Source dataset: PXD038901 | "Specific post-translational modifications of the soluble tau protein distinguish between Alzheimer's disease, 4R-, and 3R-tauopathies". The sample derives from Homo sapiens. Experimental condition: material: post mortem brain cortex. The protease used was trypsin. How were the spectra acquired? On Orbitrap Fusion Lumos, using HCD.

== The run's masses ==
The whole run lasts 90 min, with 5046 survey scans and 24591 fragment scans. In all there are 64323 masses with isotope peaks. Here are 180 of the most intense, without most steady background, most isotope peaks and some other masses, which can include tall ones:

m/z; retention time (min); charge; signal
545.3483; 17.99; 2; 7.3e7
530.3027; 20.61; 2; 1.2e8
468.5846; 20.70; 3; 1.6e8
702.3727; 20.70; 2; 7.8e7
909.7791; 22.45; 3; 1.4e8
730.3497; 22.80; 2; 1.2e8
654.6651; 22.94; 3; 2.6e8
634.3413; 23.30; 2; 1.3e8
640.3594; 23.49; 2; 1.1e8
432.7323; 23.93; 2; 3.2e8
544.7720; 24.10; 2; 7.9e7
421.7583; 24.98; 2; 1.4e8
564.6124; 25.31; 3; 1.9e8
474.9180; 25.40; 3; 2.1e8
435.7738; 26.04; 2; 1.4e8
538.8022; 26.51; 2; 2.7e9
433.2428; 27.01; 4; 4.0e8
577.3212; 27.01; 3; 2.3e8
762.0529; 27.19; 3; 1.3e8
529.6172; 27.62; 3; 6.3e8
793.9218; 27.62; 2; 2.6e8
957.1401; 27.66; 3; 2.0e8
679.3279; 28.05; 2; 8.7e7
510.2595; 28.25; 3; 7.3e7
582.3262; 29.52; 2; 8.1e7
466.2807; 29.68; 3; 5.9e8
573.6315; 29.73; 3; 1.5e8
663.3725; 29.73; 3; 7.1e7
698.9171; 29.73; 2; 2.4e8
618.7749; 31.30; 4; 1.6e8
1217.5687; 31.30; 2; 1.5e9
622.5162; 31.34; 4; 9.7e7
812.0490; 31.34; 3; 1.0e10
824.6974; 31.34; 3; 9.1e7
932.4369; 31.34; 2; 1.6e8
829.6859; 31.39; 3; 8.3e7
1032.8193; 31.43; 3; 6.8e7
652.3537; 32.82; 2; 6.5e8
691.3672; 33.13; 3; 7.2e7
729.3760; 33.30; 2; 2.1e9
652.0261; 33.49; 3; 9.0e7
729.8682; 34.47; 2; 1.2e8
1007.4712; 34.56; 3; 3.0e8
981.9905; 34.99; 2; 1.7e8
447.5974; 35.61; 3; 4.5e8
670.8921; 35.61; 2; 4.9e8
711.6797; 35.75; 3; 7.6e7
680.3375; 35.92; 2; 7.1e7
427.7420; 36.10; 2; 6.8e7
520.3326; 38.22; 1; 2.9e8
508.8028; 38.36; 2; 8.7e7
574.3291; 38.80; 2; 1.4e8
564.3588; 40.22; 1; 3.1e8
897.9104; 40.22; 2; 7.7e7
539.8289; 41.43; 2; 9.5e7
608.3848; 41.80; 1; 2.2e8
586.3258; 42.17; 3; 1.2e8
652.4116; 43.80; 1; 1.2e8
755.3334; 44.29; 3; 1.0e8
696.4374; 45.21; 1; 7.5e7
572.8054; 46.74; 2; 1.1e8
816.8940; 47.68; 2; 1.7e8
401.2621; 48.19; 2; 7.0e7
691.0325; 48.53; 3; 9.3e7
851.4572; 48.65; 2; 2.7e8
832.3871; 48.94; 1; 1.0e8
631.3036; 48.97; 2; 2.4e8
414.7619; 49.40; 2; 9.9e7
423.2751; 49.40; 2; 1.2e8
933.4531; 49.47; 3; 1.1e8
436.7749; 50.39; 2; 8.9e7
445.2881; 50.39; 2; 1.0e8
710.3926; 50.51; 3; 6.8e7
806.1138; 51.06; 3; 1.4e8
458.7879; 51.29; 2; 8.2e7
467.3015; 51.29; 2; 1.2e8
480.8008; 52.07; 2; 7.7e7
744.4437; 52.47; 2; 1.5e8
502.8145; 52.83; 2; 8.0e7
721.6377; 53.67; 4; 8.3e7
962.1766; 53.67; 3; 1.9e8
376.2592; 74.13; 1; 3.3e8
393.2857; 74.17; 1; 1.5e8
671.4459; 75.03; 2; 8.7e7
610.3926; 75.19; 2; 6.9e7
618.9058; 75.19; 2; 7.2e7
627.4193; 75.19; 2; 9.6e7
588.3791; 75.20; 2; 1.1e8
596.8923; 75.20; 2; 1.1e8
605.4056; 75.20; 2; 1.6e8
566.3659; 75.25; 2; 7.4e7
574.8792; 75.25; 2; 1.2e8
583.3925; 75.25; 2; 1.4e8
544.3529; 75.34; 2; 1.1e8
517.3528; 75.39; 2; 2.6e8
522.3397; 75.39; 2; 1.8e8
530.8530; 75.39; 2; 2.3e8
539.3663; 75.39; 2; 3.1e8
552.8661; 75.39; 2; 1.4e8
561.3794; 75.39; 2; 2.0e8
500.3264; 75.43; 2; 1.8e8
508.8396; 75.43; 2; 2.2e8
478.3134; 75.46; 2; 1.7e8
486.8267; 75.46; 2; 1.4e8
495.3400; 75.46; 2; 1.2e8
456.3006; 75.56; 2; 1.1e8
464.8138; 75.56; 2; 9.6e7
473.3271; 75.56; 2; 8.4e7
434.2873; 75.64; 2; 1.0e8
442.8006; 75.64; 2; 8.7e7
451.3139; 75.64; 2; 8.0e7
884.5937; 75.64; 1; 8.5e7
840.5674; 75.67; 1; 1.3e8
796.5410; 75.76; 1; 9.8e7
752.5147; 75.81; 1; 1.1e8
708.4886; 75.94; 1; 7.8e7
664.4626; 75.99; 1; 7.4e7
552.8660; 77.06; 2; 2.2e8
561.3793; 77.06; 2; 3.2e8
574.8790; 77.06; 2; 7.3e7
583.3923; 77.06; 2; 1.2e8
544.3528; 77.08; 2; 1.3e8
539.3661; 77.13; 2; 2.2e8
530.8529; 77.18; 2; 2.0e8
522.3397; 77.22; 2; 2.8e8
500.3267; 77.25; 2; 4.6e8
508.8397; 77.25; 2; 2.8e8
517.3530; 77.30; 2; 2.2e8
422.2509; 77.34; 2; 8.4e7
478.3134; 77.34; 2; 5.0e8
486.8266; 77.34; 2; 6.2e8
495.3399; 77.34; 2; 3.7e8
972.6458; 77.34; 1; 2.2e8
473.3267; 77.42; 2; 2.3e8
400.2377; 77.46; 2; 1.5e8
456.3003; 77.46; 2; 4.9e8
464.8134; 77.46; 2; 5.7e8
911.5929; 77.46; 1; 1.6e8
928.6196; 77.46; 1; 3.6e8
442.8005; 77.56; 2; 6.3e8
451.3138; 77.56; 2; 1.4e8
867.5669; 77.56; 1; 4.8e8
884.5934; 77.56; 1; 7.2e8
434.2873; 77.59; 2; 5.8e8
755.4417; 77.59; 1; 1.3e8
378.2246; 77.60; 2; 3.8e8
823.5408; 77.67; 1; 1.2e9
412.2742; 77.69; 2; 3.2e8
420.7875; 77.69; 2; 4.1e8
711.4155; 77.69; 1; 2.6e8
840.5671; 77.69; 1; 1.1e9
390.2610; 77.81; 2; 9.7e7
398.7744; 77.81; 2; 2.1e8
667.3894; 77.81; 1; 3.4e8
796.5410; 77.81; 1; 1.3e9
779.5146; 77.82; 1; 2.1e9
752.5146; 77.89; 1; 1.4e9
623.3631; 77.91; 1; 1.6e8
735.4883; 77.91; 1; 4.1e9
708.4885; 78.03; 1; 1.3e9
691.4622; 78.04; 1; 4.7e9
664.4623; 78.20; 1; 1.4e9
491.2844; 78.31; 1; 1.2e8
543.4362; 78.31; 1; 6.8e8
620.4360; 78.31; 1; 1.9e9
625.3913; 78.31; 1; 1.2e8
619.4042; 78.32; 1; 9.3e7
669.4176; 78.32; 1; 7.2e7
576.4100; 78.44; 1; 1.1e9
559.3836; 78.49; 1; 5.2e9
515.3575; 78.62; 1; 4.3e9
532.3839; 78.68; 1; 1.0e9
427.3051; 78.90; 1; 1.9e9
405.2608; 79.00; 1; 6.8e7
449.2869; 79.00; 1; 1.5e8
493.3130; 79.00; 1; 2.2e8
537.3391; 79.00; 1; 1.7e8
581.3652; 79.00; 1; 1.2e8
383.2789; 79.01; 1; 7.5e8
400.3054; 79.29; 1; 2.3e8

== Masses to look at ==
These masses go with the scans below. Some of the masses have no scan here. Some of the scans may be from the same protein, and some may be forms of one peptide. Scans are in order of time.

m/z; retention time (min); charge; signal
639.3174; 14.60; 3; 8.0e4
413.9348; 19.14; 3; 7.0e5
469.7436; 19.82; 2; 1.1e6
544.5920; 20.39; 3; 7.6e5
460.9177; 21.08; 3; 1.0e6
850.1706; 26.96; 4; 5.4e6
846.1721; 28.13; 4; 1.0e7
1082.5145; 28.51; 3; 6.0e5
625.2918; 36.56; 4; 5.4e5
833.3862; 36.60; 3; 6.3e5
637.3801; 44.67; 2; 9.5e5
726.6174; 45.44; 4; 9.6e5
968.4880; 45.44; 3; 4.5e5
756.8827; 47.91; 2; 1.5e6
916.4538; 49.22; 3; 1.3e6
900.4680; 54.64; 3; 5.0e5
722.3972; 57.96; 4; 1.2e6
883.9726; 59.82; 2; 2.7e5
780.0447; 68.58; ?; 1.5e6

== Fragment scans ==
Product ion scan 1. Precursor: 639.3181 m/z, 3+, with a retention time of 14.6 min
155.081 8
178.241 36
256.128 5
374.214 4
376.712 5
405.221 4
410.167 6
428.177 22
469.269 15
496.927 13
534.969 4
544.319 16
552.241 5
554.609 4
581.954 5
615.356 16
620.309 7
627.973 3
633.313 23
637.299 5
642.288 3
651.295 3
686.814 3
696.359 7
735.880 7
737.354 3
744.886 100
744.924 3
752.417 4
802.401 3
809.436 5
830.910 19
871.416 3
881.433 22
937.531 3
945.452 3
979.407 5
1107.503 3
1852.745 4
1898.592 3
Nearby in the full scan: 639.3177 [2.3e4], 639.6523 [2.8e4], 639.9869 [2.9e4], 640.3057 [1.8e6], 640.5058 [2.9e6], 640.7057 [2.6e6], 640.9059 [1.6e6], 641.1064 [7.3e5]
What each peak is:
b2	155.081
b3	256.128
y4	374.214
y8^2	376.712
y9^2	405.221
b5-H2O	410.167
b5	428.177
y10^2	469.269
y6	544.319
internal PGKN[-17.0265]GD	552.241
y7	615.356
y20^3	620.309
parent-H2O^3	633.313
b14-H2O^2	642.288
b14^2	651.295
b15^2	686.814
y15^2	696.359
y16-H2O^2	735.880
y16^2	744.886
y8	752.417
y17^2	802.401
y9	809.436
y18^2	830.910
b20^2	871.416
y19^2	881.433
y10	937.531
b11	979.407
b12	1107.503
Sequence: GPTGDPGKN[-17.0265]GDKGHAGLAGAR
Confidence: 0.70
From: Collagen alpha-2(I) chain (COL1A2, P08123), if the peptide is right

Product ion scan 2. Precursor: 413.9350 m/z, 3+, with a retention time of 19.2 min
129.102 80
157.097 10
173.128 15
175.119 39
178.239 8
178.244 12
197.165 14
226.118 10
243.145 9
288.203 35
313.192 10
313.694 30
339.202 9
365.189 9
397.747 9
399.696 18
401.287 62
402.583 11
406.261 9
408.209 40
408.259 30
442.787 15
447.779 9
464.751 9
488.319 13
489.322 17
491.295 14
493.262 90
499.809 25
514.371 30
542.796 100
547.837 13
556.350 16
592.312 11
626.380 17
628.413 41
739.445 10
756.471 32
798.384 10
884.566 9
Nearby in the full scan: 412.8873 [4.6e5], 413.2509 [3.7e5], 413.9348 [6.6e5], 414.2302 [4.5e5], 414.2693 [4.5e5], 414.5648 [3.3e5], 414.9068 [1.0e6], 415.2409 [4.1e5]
What each peak is:
y1	175.119
y2	288.203
b3-NH3	339.202
y3	401.287
parent-NH3^3	408.259
y7^2	442.787
y8-NH3^2	491.295
y8^2	499.809
y4	514.371
y9-NH3^2	547.837
y9^2	556.350
y5	628.413
y6-NH3	739.445
y6	756.471
y7	884.566
Sequence: KINKQNLILR
Confidence: 0.99
From: Microtubule-associated serine/threonine-protein kinase 3 (MAST3, O60307) (or a close relative)

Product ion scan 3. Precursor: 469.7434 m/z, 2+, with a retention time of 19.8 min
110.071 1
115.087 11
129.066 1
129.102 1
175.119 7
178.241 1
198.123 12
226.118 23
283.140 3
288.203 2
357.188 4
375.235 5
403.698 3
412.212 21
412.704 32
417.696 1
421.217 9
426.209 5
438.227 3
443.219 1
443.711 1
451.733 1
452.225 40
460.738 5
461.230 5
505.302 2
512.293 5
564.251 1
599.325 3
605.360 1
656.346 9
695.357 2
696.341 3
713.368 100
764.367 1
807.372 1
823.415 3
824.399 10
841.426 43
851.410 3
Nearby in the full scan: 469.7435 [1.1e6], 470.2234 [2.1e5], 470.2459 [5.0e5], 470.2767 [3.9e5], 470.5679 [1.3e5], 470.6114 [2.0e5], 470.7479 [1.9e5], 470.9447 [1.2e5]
What each peak is:
H immonium	110.071
y1	175.119
a2	198.123
b2	226.118
b3	283.140
y7^2	357.188
y8-H2O^2	412.212
y8-NH3^2	412.704
y8^2	421.217
parent-H2O^2	460.738
parent-NH3^2	461.230
y6	656.346
y7-H2O	695.357
y7-NH3	696.341
y7	713.368
b8	764.367
y8-H2O	823.415
y8-NH3	824.399
y8	841.426
Sequence: PQGSTVHGR
Confidence: 0.75

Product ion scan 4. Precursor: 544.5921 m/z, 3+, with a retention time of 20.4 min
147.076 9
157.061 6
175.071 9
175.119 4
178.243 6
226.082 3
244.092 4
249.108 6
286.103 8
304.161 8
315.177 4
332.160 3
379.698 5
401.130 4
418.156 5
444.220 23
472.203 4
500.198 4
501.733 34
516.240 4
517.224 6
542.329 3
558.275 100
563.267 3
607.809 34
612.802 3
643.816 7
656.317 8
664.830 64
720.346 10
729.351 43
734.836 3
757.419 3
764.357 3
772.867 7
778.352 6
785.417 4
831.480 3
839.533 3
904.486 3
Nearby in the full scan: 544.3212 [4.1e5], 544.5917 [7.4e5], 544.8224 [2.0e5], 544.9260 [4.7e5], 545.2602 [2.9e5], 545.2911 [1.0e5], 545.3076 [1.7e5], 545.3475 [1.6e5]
What each peak is:
a2	147.076
b2-H2O	157.061
b2	175.071
y1	175.119
internal EN-H2O	226.082
internal EN	244.092
b3-H2O	286.103
y6^2	315.177
y7^2	379.698
b4-NH3	401.130
b4	418.156
y8^2	444.220
b5-NH3	500.198
y9^2	501.733
b5	517.224
y10^2	558.275
y11^2	607.809
y12-NH3^2	656.317
y12^2	664.830
y13-H2O^2	720.346
y13^2	729.351
y14-NH3^2	764.357
y14^2	772.867
Sequence: SSENVLDEEGGRSPR
Confidence: 0.99
From: Microtubule-associated serine/threonine-protein kinase 3 (MAST3, O60307)

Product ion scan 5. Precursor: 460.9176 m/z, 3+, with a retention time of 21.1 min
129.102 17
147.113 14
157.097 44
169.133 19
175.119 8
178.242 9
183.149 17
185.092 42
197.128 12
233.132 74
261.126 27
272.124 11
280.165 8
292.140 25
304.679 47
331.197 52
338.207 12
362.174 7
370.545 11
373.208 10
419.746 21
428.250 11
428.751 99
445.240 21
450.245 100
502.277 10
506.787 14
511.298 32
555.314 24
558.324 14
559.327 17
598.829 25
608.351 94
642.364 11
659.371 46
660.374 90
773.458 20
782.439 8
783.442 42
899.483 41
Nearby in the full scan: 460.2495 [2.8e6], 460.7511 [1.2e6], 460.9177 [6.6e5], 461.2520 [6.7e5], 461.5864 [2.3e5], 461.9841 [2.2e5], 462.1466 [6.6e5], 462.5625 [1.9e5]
What each peak is:
a2	157.097
y1	175.119
b2	185.092
b3	272.124
internal PGH	292.140
y6^2	304.679
y11^3	370.545
y7^2	373.208
y9^2	450.245
internal PLPGH	502.277
y10^2	506.787
y5	511.298
y11^2	555.314
y12^2	598.829
y6	608.351
y9	899.483
Sequence: SPSPLPGHPPAPAR
Confidence: 0.99
From: Microtubule-associated serine/threonine-protein kinase 3 (MAST3, O60307)
Looks chimeric with: M[+15.9949]LTINPSK, charge 2, m/z 460.25; its peaks: y1 147.113, b2 261.126, y3 331.197, b3 362.174, y4 445.240, y5 558.324, y6 659.371

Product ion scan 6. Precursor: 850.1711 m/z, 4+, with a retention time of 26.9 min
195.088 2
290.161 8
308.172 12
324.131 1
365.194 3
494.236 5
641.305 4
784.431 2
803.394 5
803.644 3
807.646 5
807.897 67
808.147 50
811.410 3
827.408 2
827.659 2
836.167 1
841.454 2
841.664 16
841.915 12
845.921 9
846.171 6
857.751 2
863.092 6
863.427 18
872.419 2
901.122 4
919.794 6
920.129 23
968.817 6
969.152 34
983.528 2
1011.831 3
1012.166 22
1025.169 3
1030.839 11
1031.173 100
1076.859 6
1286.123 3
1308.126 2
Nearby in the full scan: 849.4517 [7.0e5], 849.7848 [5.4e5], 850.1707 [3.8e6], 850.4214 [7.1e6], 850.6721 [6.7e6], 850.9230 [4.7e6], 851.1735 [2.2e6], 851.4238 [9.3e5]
What each peak is:
b3-H2O	290.161
b3	308.172
b4	365.194
b5	494.236
b6	641.305
y8	784.431
y34^4	807.646
b8	811.410
y9	841.454
parent-NH3^4	845.921
parent-NH3^4 isotope	846.171
y28^3	863.092
y28^3 isotope	863.427
y30^3	919.794
y31^3	968.817
y11	983.528
y32^3	1011.831
y33^3	1030.839
Sequence: GLHGEFGLP[+15.9949]GP[+15.9949]AGPRGERGPP[+15.9949]GESGAAGPTGPIGSR
Confidence: 0.10
Competing matches: GLHGEFGLP[+15.9949]GPAGP[+15.9949]RGERGPP[+15.9949]GESGAAGPTGPIGSR (prob. 0.10); GLHGEFGLP[+15.9949]GPAGPRGERGP[+15.9949]P[+15.9949]GESGAAGPTGPIGSR (prob. 0.10)
Localization is not certain.
From: Collagen alpha-2(I) chain (COL1A2, P08123), if the peptide is right

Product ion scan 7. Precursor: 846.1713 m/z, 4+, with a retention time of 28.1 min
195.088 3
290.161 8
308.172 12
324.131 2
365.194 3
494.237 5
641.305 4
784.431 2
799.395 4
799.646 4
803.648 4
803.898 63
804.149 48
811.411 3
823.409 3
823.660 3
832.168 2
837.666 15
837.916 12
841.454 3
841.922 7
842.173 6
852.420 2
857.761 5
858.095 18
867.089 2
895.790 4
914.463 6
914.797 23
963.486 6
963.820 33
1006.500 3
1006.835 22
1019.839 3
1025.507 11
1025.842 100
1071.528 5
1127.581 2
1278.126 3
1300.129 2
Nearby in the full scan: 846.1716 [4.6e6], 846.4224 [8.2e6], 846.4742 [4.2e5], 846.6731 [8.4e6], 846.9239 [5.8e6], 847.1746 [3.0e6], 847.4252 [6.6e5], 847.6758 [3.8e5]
What each peak is:
b3-H2O	290.161
b3	308.172
b4	365.194
b5	494.237
b6	641.305
y8	784.431
y34^4	803.648
b8	811.411
b17^2	823.409
y9	841.454
parent-NH3^4	841.922
parent-NH3^4 isotope	842.173
y28^3	857.761
y30^3	914.463
y31^3	963.486
y32^3	1006.500
y33^3	1025.507
y13	1127.581
Sequence: GLHGEFGLP[+15.9949]GPAGPRGERGPP[+15.9949]GESGAAGPTGPIGSR
Confidence: 0.30
From: Collagen alpha-2(I) chain (COL1A2, P08123), if the peptide is right

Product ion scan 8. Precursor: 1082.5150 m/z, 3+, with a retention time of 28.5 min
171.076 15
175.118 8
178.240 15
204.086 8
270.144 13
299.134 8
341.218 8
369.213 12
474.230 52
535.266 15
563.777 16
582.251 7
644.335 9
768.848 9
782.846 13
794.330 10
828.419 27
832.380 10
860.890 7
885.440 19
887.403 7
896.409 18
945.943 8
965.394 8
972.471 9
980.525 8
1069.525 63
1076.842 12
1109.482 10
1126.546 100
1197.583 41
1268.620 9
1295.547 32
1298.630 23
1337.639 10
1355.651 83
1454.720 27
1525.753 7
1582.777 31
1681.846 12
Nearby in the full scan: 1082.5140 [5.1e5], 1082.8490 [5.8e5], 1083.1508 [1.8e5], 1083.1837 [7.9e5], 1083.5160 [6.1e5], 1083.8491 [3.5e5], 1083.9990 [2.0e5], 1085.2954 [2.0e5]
What each peak is:
internal GP[+15.9949]	171.076
y1	175.118
internal P[+15.9949]GV	270.144
b4	299.134
internal P[+15.9949]GVV	369.213
y4	474.230
y11^2	535.266
y12^2	563.777
b7	582.251
y6	644.335
b17^2	782.846
y8	828.419
b18^2	832.380
b19^2	860.890
y9	885.440
b20-H2O^2	887.403
b20^2	896.409
b21^2	945.943
y10	972.471
y11	1069.525
parent-NH3^3	1076.842
b12	1109.482
y12	1126.546
y13	1197.583
b14	1295.547
y14	1298.630
y15-H2O	1337.639
y15	1355.651
y16	1454.720
y17	1525.753
y18	1582.777
y19	1681.846
Sequence: GPSGP[+15.9949]P[+15.9949]GP[+15.9949]DGNKGEP[+15.9949]GVVGAVGTAGPSGPSGLP[+15.9949]GER
Confidence: 0.25
Competing matches: GP[+15.9949]SGPP[+15.9949]GP[+15.9949]DGNKGEP[+15.9949]GVVGAVGTAGPSGPSGLP[+15.9949]GER (prob. 0.25)
Localization is not certain.
From: Collagen alpha-2(I) chain (COL1A2, P08123), if the peptide is right

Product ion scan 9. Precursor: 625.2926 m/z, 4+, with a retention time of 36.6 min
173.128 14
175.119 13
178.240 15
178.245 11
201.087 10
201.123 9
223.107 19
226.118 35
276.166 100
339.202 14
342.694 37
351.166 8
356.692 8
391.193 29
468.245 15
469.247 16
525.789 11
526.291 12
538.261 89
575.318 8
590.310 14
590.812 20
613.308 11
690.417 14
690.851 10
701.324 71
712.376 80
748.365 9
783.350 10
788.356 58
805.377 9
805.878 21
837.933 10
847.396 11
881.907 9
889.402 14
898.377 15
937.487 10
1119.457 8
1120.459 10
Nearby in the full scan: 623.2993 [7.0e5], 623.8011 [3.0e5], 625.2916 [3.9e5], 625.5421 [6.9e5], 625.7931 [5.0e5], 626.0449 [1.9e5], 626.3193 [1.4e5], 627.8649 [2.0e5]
What each peak is:
y1	175.119
internal AE	201.087
internal PQ	226.118
y2	276.166
internal PQL	339.202
y5^2	351.166
b6^2	356.692
y3	391.193
internal PQLE	468.245
b8^2	469.247
b9^2	525.789
b9^2 isotope	526.291
y4	538.261
b10^2	590.310
b10^2 isotope	590.812
b5	613.308
y5	701.324
b6	712.376
y6	788.356
b14^2	805.377
y7	889.402
b8	937.487
y9	1119.457
y9 isotope	1120.459
Sequence: HKAEFVPQLEAEDDTSYFDTR
Confidence: 0.99
From: Microtubule-associated serine/threonine-protein kinase 3 (MAST3, O60307)

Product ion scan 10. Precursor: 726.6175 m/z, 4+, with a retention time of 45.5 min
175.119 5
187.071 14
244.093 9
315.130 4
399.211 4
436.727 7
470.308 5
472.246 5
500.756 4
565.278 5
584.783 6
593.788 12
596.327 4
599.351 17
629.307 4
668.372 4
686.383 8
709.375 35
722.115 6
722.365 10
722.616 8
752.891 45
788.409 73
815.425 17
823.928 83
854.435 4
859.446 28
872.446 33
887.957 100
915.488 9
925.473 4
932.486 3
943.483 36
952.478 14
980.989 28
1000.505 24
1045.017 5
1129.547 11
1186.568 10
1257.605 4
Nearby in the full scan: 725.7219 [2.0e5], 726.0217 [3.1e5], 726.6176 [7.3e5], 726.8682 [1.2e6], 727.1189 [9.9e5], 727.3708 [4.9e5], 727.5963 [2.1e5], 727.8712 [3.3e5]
What each peak is:
y1	175.119
internal EG	187.071
internal GEG	244.093
internal EGAG	315.130
b7-H2O^2	399.211
b8^2	436.727
b4	470.308
b9^2	472.246
b10^2	500.756
b11^2	565.278
b12-H2O^2	584.783
b12^2	593.788
y10^2	596.327
b5	599.351
b13^2	629.307
b6-H2O	668.372
b6	686.383
y12^2	709.375
parent-H2O^4	722.115
parent-NH3^4	722.365
parent-NH3^4 isotope	722.616
y13^2	752.891
y14^2	788.409
b7	815.425
y15^2	823.928
b8-H2O	854.435
y16^2	859.446
b8	872.446
y17^2	887.957
a9	915.488
b9-H2O	925.473
b9	943.483
y18^2	952.478
y19^2	980.989
b10	1000.505
y21^2	1045.017
b11	1129.547
b12	1186.568
b13	1257.605
Sequence: RLSLESEGAGEGAAASPELSALEEAFRR
Confidence: 0.99
From: Tubulin polymerization-promoting protein (TPPP, O94811)

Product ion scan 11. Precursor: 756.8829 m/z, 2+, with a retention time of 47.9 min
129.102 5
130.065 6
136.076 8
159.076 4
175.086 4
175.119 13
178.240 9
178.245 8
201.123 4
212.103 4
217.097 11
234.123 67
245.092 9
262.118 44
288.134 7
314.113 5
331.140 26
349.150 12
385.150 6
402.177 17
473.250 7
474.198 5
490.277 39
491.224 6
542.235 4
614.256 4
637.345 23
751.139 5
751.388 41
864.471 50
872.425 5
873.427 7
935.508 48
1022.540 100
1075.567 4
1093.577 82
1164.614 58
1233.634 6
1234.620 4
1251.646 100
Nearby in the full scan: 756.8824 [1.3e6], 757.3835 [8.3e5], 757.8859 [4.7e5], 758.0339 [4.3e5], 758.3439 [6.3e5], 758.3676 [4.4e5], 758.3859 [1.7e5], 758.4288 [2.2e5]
What each peak is:
internal SA	159.076
y1	175.119
a2	234.123
b2-NH3	245.092
b2	262.118
b3-H2O	331.140
b3	349.150
b4-H2O	402.177
y4-NH3	473.250
b5-NH3	474.198
y4	490.277
b5	491.224
y5	637.345
y6	751.388
y7	864.471
y8	935.508
y9	1022.540
y10-H2O	1075.567
y10	1093.577
y11	1164.614
y12-H2O	1233.634
y12-NH3	1234.620
y12	1251.646
Sequence: NFSAASALNFPFAR
Confidence: 0.99
From: Microtubule-associated serine/threonine-protein kinase 3 (MAST3, O60307)

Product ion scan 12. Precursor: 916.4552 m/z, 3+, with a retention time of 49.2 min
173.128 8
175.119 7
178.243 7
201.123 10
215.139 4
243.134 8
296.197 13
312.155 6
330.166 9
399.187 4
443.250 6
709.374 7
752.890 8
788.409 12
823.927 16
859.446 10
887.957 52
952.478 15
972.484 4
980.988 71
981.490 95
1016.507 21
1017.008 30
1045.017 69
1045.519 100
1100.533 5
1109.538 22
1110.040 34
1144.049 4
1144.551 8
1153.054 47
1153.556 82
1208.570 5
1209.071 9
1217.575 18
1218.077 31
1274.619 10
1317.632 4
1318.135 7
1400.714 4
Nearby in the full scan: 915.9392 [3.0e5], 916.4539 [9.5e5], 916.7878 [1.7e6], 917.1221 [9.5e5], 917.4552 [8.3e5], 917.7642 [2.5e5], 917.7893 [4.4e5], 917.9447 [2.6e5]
Against scan 10, this peptide measures about 156.10 Da lighter. The peaks in common include that scan's y13^2, y14^2, y15^2, y16^2, y17^2, y18^2, y19^2 and y21^2. Moved by the same mass: that scan's b5 to 443.250 (b4 here).
What each peak is:
a2	173.128
y1	175.119
b2	201.123
internal LE-CO	215.139
internal LE	243.134
b3-H2O	296.197
internal SLE-H2O	312.155
internal SLE	330.166
b4	443.250
y12^2	709.374
y13^2	752.890
y14^2	788.409
y15^2	823.927
y16^2	859.446
y17^2	887.957
y18^2	952.478
y19^2	980.988
y19^2 isotope	981.490
y20^2	1016.507
y20^2 isotope	1017.008
y21^2	1045.017
y21^2 isotope	1045.519
y22-H2O^2	1100.533
y22^2	1109.538
y22^2 isotope	1110.040
y23-H2O^2	1144.049
y23-NH3^2	1144.551
y23^2	1153.054
y23^2 isotope	1153.556
y24-H2O^2	1208.570
y24-NH3^2	1209.071
y24^2	1217.575
y24^2 isotope	1218.077
y26^2	1317.632
y26^2 isotope	1318.135
y12-NH3	1400.714
Sequence: LSLESEGAGEGAAASPELSALEEAFRR
Confidence: 0.99
From: Tubulin polymerization-promoting protein (TPPP, O94811)

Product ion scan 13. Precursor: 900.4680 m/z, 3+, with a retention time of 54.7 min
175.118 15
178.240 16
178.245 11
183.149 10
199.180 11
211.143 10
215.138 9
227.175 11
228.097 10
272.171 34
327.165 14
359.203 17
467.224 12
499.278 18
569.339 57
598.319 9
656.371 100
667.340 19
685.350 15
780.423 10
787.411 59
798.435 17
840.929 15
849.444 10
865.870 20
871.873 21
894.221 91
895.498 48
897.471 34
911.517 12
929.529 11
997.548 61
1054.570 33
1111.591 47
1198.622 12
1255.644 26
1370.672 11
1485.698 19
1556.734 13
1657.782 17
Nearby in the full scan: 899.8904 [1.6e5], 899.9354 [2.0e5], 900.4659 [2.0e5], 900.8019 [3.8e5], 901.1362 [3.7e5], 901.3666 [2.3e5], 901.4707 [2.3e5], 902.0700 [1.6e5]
What each peak is:
y1	175.118
internal PL-CO	183.149
internal LI-CO	199.180
internal PL	211.143
internal IT	215.138
internal LI	227.175
b3-H2O	228.097
y2	272.171
b4-H2O	327.165
y3	359.203
y9^2	499.278
y5	569.339
b7-H2O	598.319
y6	656.371
b8-H2O	685.350
y7	787.411
b9-H2O	798.435
b10-H2O	911.517
b10	929.529
y9	997.548
y10	1054.570
y11	1111.591
y12	1198.622
y13	1255.644
y14	1370.672
y15	1485.698
y16	1556.734
y17	1657.782
Sequence: SASVSALSLIITADDGSGGPLMSPLSPR
Confidence: 0.99
From: Microtubule-associated serine/threonine-protein kinase 3 (MAST3, O60307)

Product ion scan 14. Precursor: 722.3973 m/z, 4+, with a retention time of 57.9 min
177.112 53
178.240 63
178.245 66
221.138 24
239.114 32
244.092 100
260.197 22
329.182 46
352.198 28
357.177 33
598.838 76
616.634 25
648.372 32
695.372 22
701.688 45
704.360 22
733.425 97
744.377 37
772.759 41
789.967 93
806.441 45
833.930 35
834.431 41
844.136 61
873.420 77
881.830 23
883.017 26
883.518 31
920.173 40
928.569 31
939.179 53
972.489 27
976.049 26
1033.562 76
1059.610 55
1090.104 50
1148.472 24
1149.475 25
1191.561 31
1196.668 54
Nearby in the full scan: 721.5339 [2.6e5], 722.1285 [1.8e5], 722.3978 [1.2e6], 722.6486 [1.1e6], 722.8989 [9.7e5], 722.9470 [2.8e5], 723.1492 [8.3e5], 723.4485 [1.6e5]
What each peak is:
internal TH	239.114
b3	244.092
y2	260.197
a4	329.182
internal ITH	352.198
b4	357.177
y10^2	598.838
y11^2	648.372
y13^2	733.425
y21^3	772.759
y14^2	789.967
y22^3	806.441
y23^3	844.136
y24^3	881.830
y16^2	883.017
y16^2 isotope	883.518
y25^3	920.173
y8	928.569
y26^3	939.179
y18^2	976.049
y19^2	1033.562
y9	1059.610
y20^2	1090.104
b12-H2O	1191.561
y10	1196.668
Sequence: AGDLITHIN[+0.9840]GESVLGLVHMDVVELLLK
Confidence: 0.98
From: Microtubule-associated serine/threonine-protein kinase 3 (MAST3, O60307)

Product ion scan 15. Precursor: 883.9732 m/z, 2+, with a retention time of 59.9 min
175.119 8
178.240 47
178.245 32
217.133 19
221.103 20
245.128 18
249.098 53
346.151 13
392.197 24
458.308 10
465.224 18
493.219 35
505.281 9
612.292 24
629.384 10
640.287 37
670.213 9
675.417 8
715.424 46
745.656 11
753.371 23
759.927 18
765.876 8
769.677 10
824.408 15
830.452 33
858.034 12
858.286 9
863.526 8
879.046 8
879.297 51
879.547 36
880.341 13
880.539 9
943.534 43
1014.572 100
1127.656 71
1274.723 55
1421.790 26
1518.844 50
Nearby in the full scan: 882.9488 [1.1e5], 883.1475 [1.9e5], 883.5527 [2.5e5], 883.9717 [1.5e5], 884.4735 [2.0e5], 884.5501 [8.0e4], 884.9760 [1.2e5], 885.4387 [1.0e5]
What each peak is:
y1	175.119
internal PF-CO	217.133
a2	221.103
internal PF	245.128
b2	249.098
b3	346.151
internal PFF	392.197
y4	458.308
a4	465.224
b4	493.219
internal PFFL	505.281
a5	612.292
b5	640.287
y6	715.424
b6	753.371
y13^2	759.927
b7	824.408
y7	830.452
y8	943.534
y9	1014.572
y10	1127.656
y11	1274.723
y12	1421.790
y13	1518.844
Sequence: [-17.0265]-QHPFFLALDWAGLLR
Confidence: 0.99
From: Microtubule-associated serine/threonine-protein kinase 3 (MAST3, O60307)

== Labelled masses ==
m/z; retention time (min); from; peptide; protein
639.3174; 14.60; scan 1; GPTGDPGKN[-17.0265]GDKGHAGLAGAR (uncertain); COL1A2, if the peptide is right
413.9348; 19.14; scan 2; KINKQNLILR; MAST3 (or a close relative)
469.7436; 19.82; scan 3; PQGSTVHGR (uncertain); -
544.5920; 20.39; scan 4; SSENVLDEEGGRSPR; MAST3
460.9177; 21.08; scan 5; SPSPLPGHPPAPAR; MAST3
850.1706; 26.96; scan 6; GLHGEFGLP[+15.9949]GP[+15.9949]AGPRGERGPP[+15.9949]GESGAAGPTGPIGSR (only a guess); COL1A2, if the peptide is right
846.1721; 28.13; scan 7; GLHGEFGLP[+15.9949]GPAGPRGERGPP[+15.9949]GESGAAGPTGPIGSR (only a guess); COL1A2, if the peptide is right
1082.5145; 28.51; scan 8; GPSGP[+15.9949]P[+15.9949]GP[+15.9949]DGNKGEP[+15.9949]GVVGAVGTAGPSGPSGLP[+15.9949]GER (only a guess); COL1A2, if the peptide is right
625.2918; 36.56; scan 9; HKAEFVPQLEAEDDTSYFDTR; MAST3
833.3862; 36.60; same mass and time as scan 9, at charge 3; HKAEFVPQLEAEDDTSYFDTR; MAST3
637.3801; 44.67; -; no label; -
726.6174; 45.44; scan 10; RLSLESEGAGEGAAASPELSALEEAFRR; TPPP
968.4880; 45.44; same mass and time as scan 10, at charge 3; RLSLESEGAGEGAAASPELSALEEAFRR; TPPP
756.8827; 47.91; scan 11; NFSAASALNFPFAR; MAST3
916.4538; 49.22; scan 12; LSLESEGAGEGAAASPELSALEEAFRR; TPPP
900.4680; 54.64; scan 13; SASVSALSLIITADDGSGGPLMSPLSPR; MAST3
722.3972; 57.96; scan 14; AGDLITHIN[+0.9840]GESVLGLVHMDVVELLLK; MAST3
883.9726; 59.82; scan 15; [-17.0265]-QHPFFLALDWAGLLR; MAST3
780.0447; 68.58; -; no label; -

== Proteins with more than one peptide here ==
- Scans 2, 4, 5, 9, 11, 13, 14 and 15: 8 peptides of Microtubule-associated serine/threonine-protein kinase 3 (MAST3, O60307). These scans cover residues 64-77, 134-148, 397-406, 636-671, 896-923, 999-1025 and 1201-1214 of its 1309 residues. 1 of the peptides could also come from a close relative.
- Scans 10 and 12: 2 peptides of Tubulin polymerization-promoting protein (TPPP, O94811). These scans cover residues 30-57 of its 219 residues.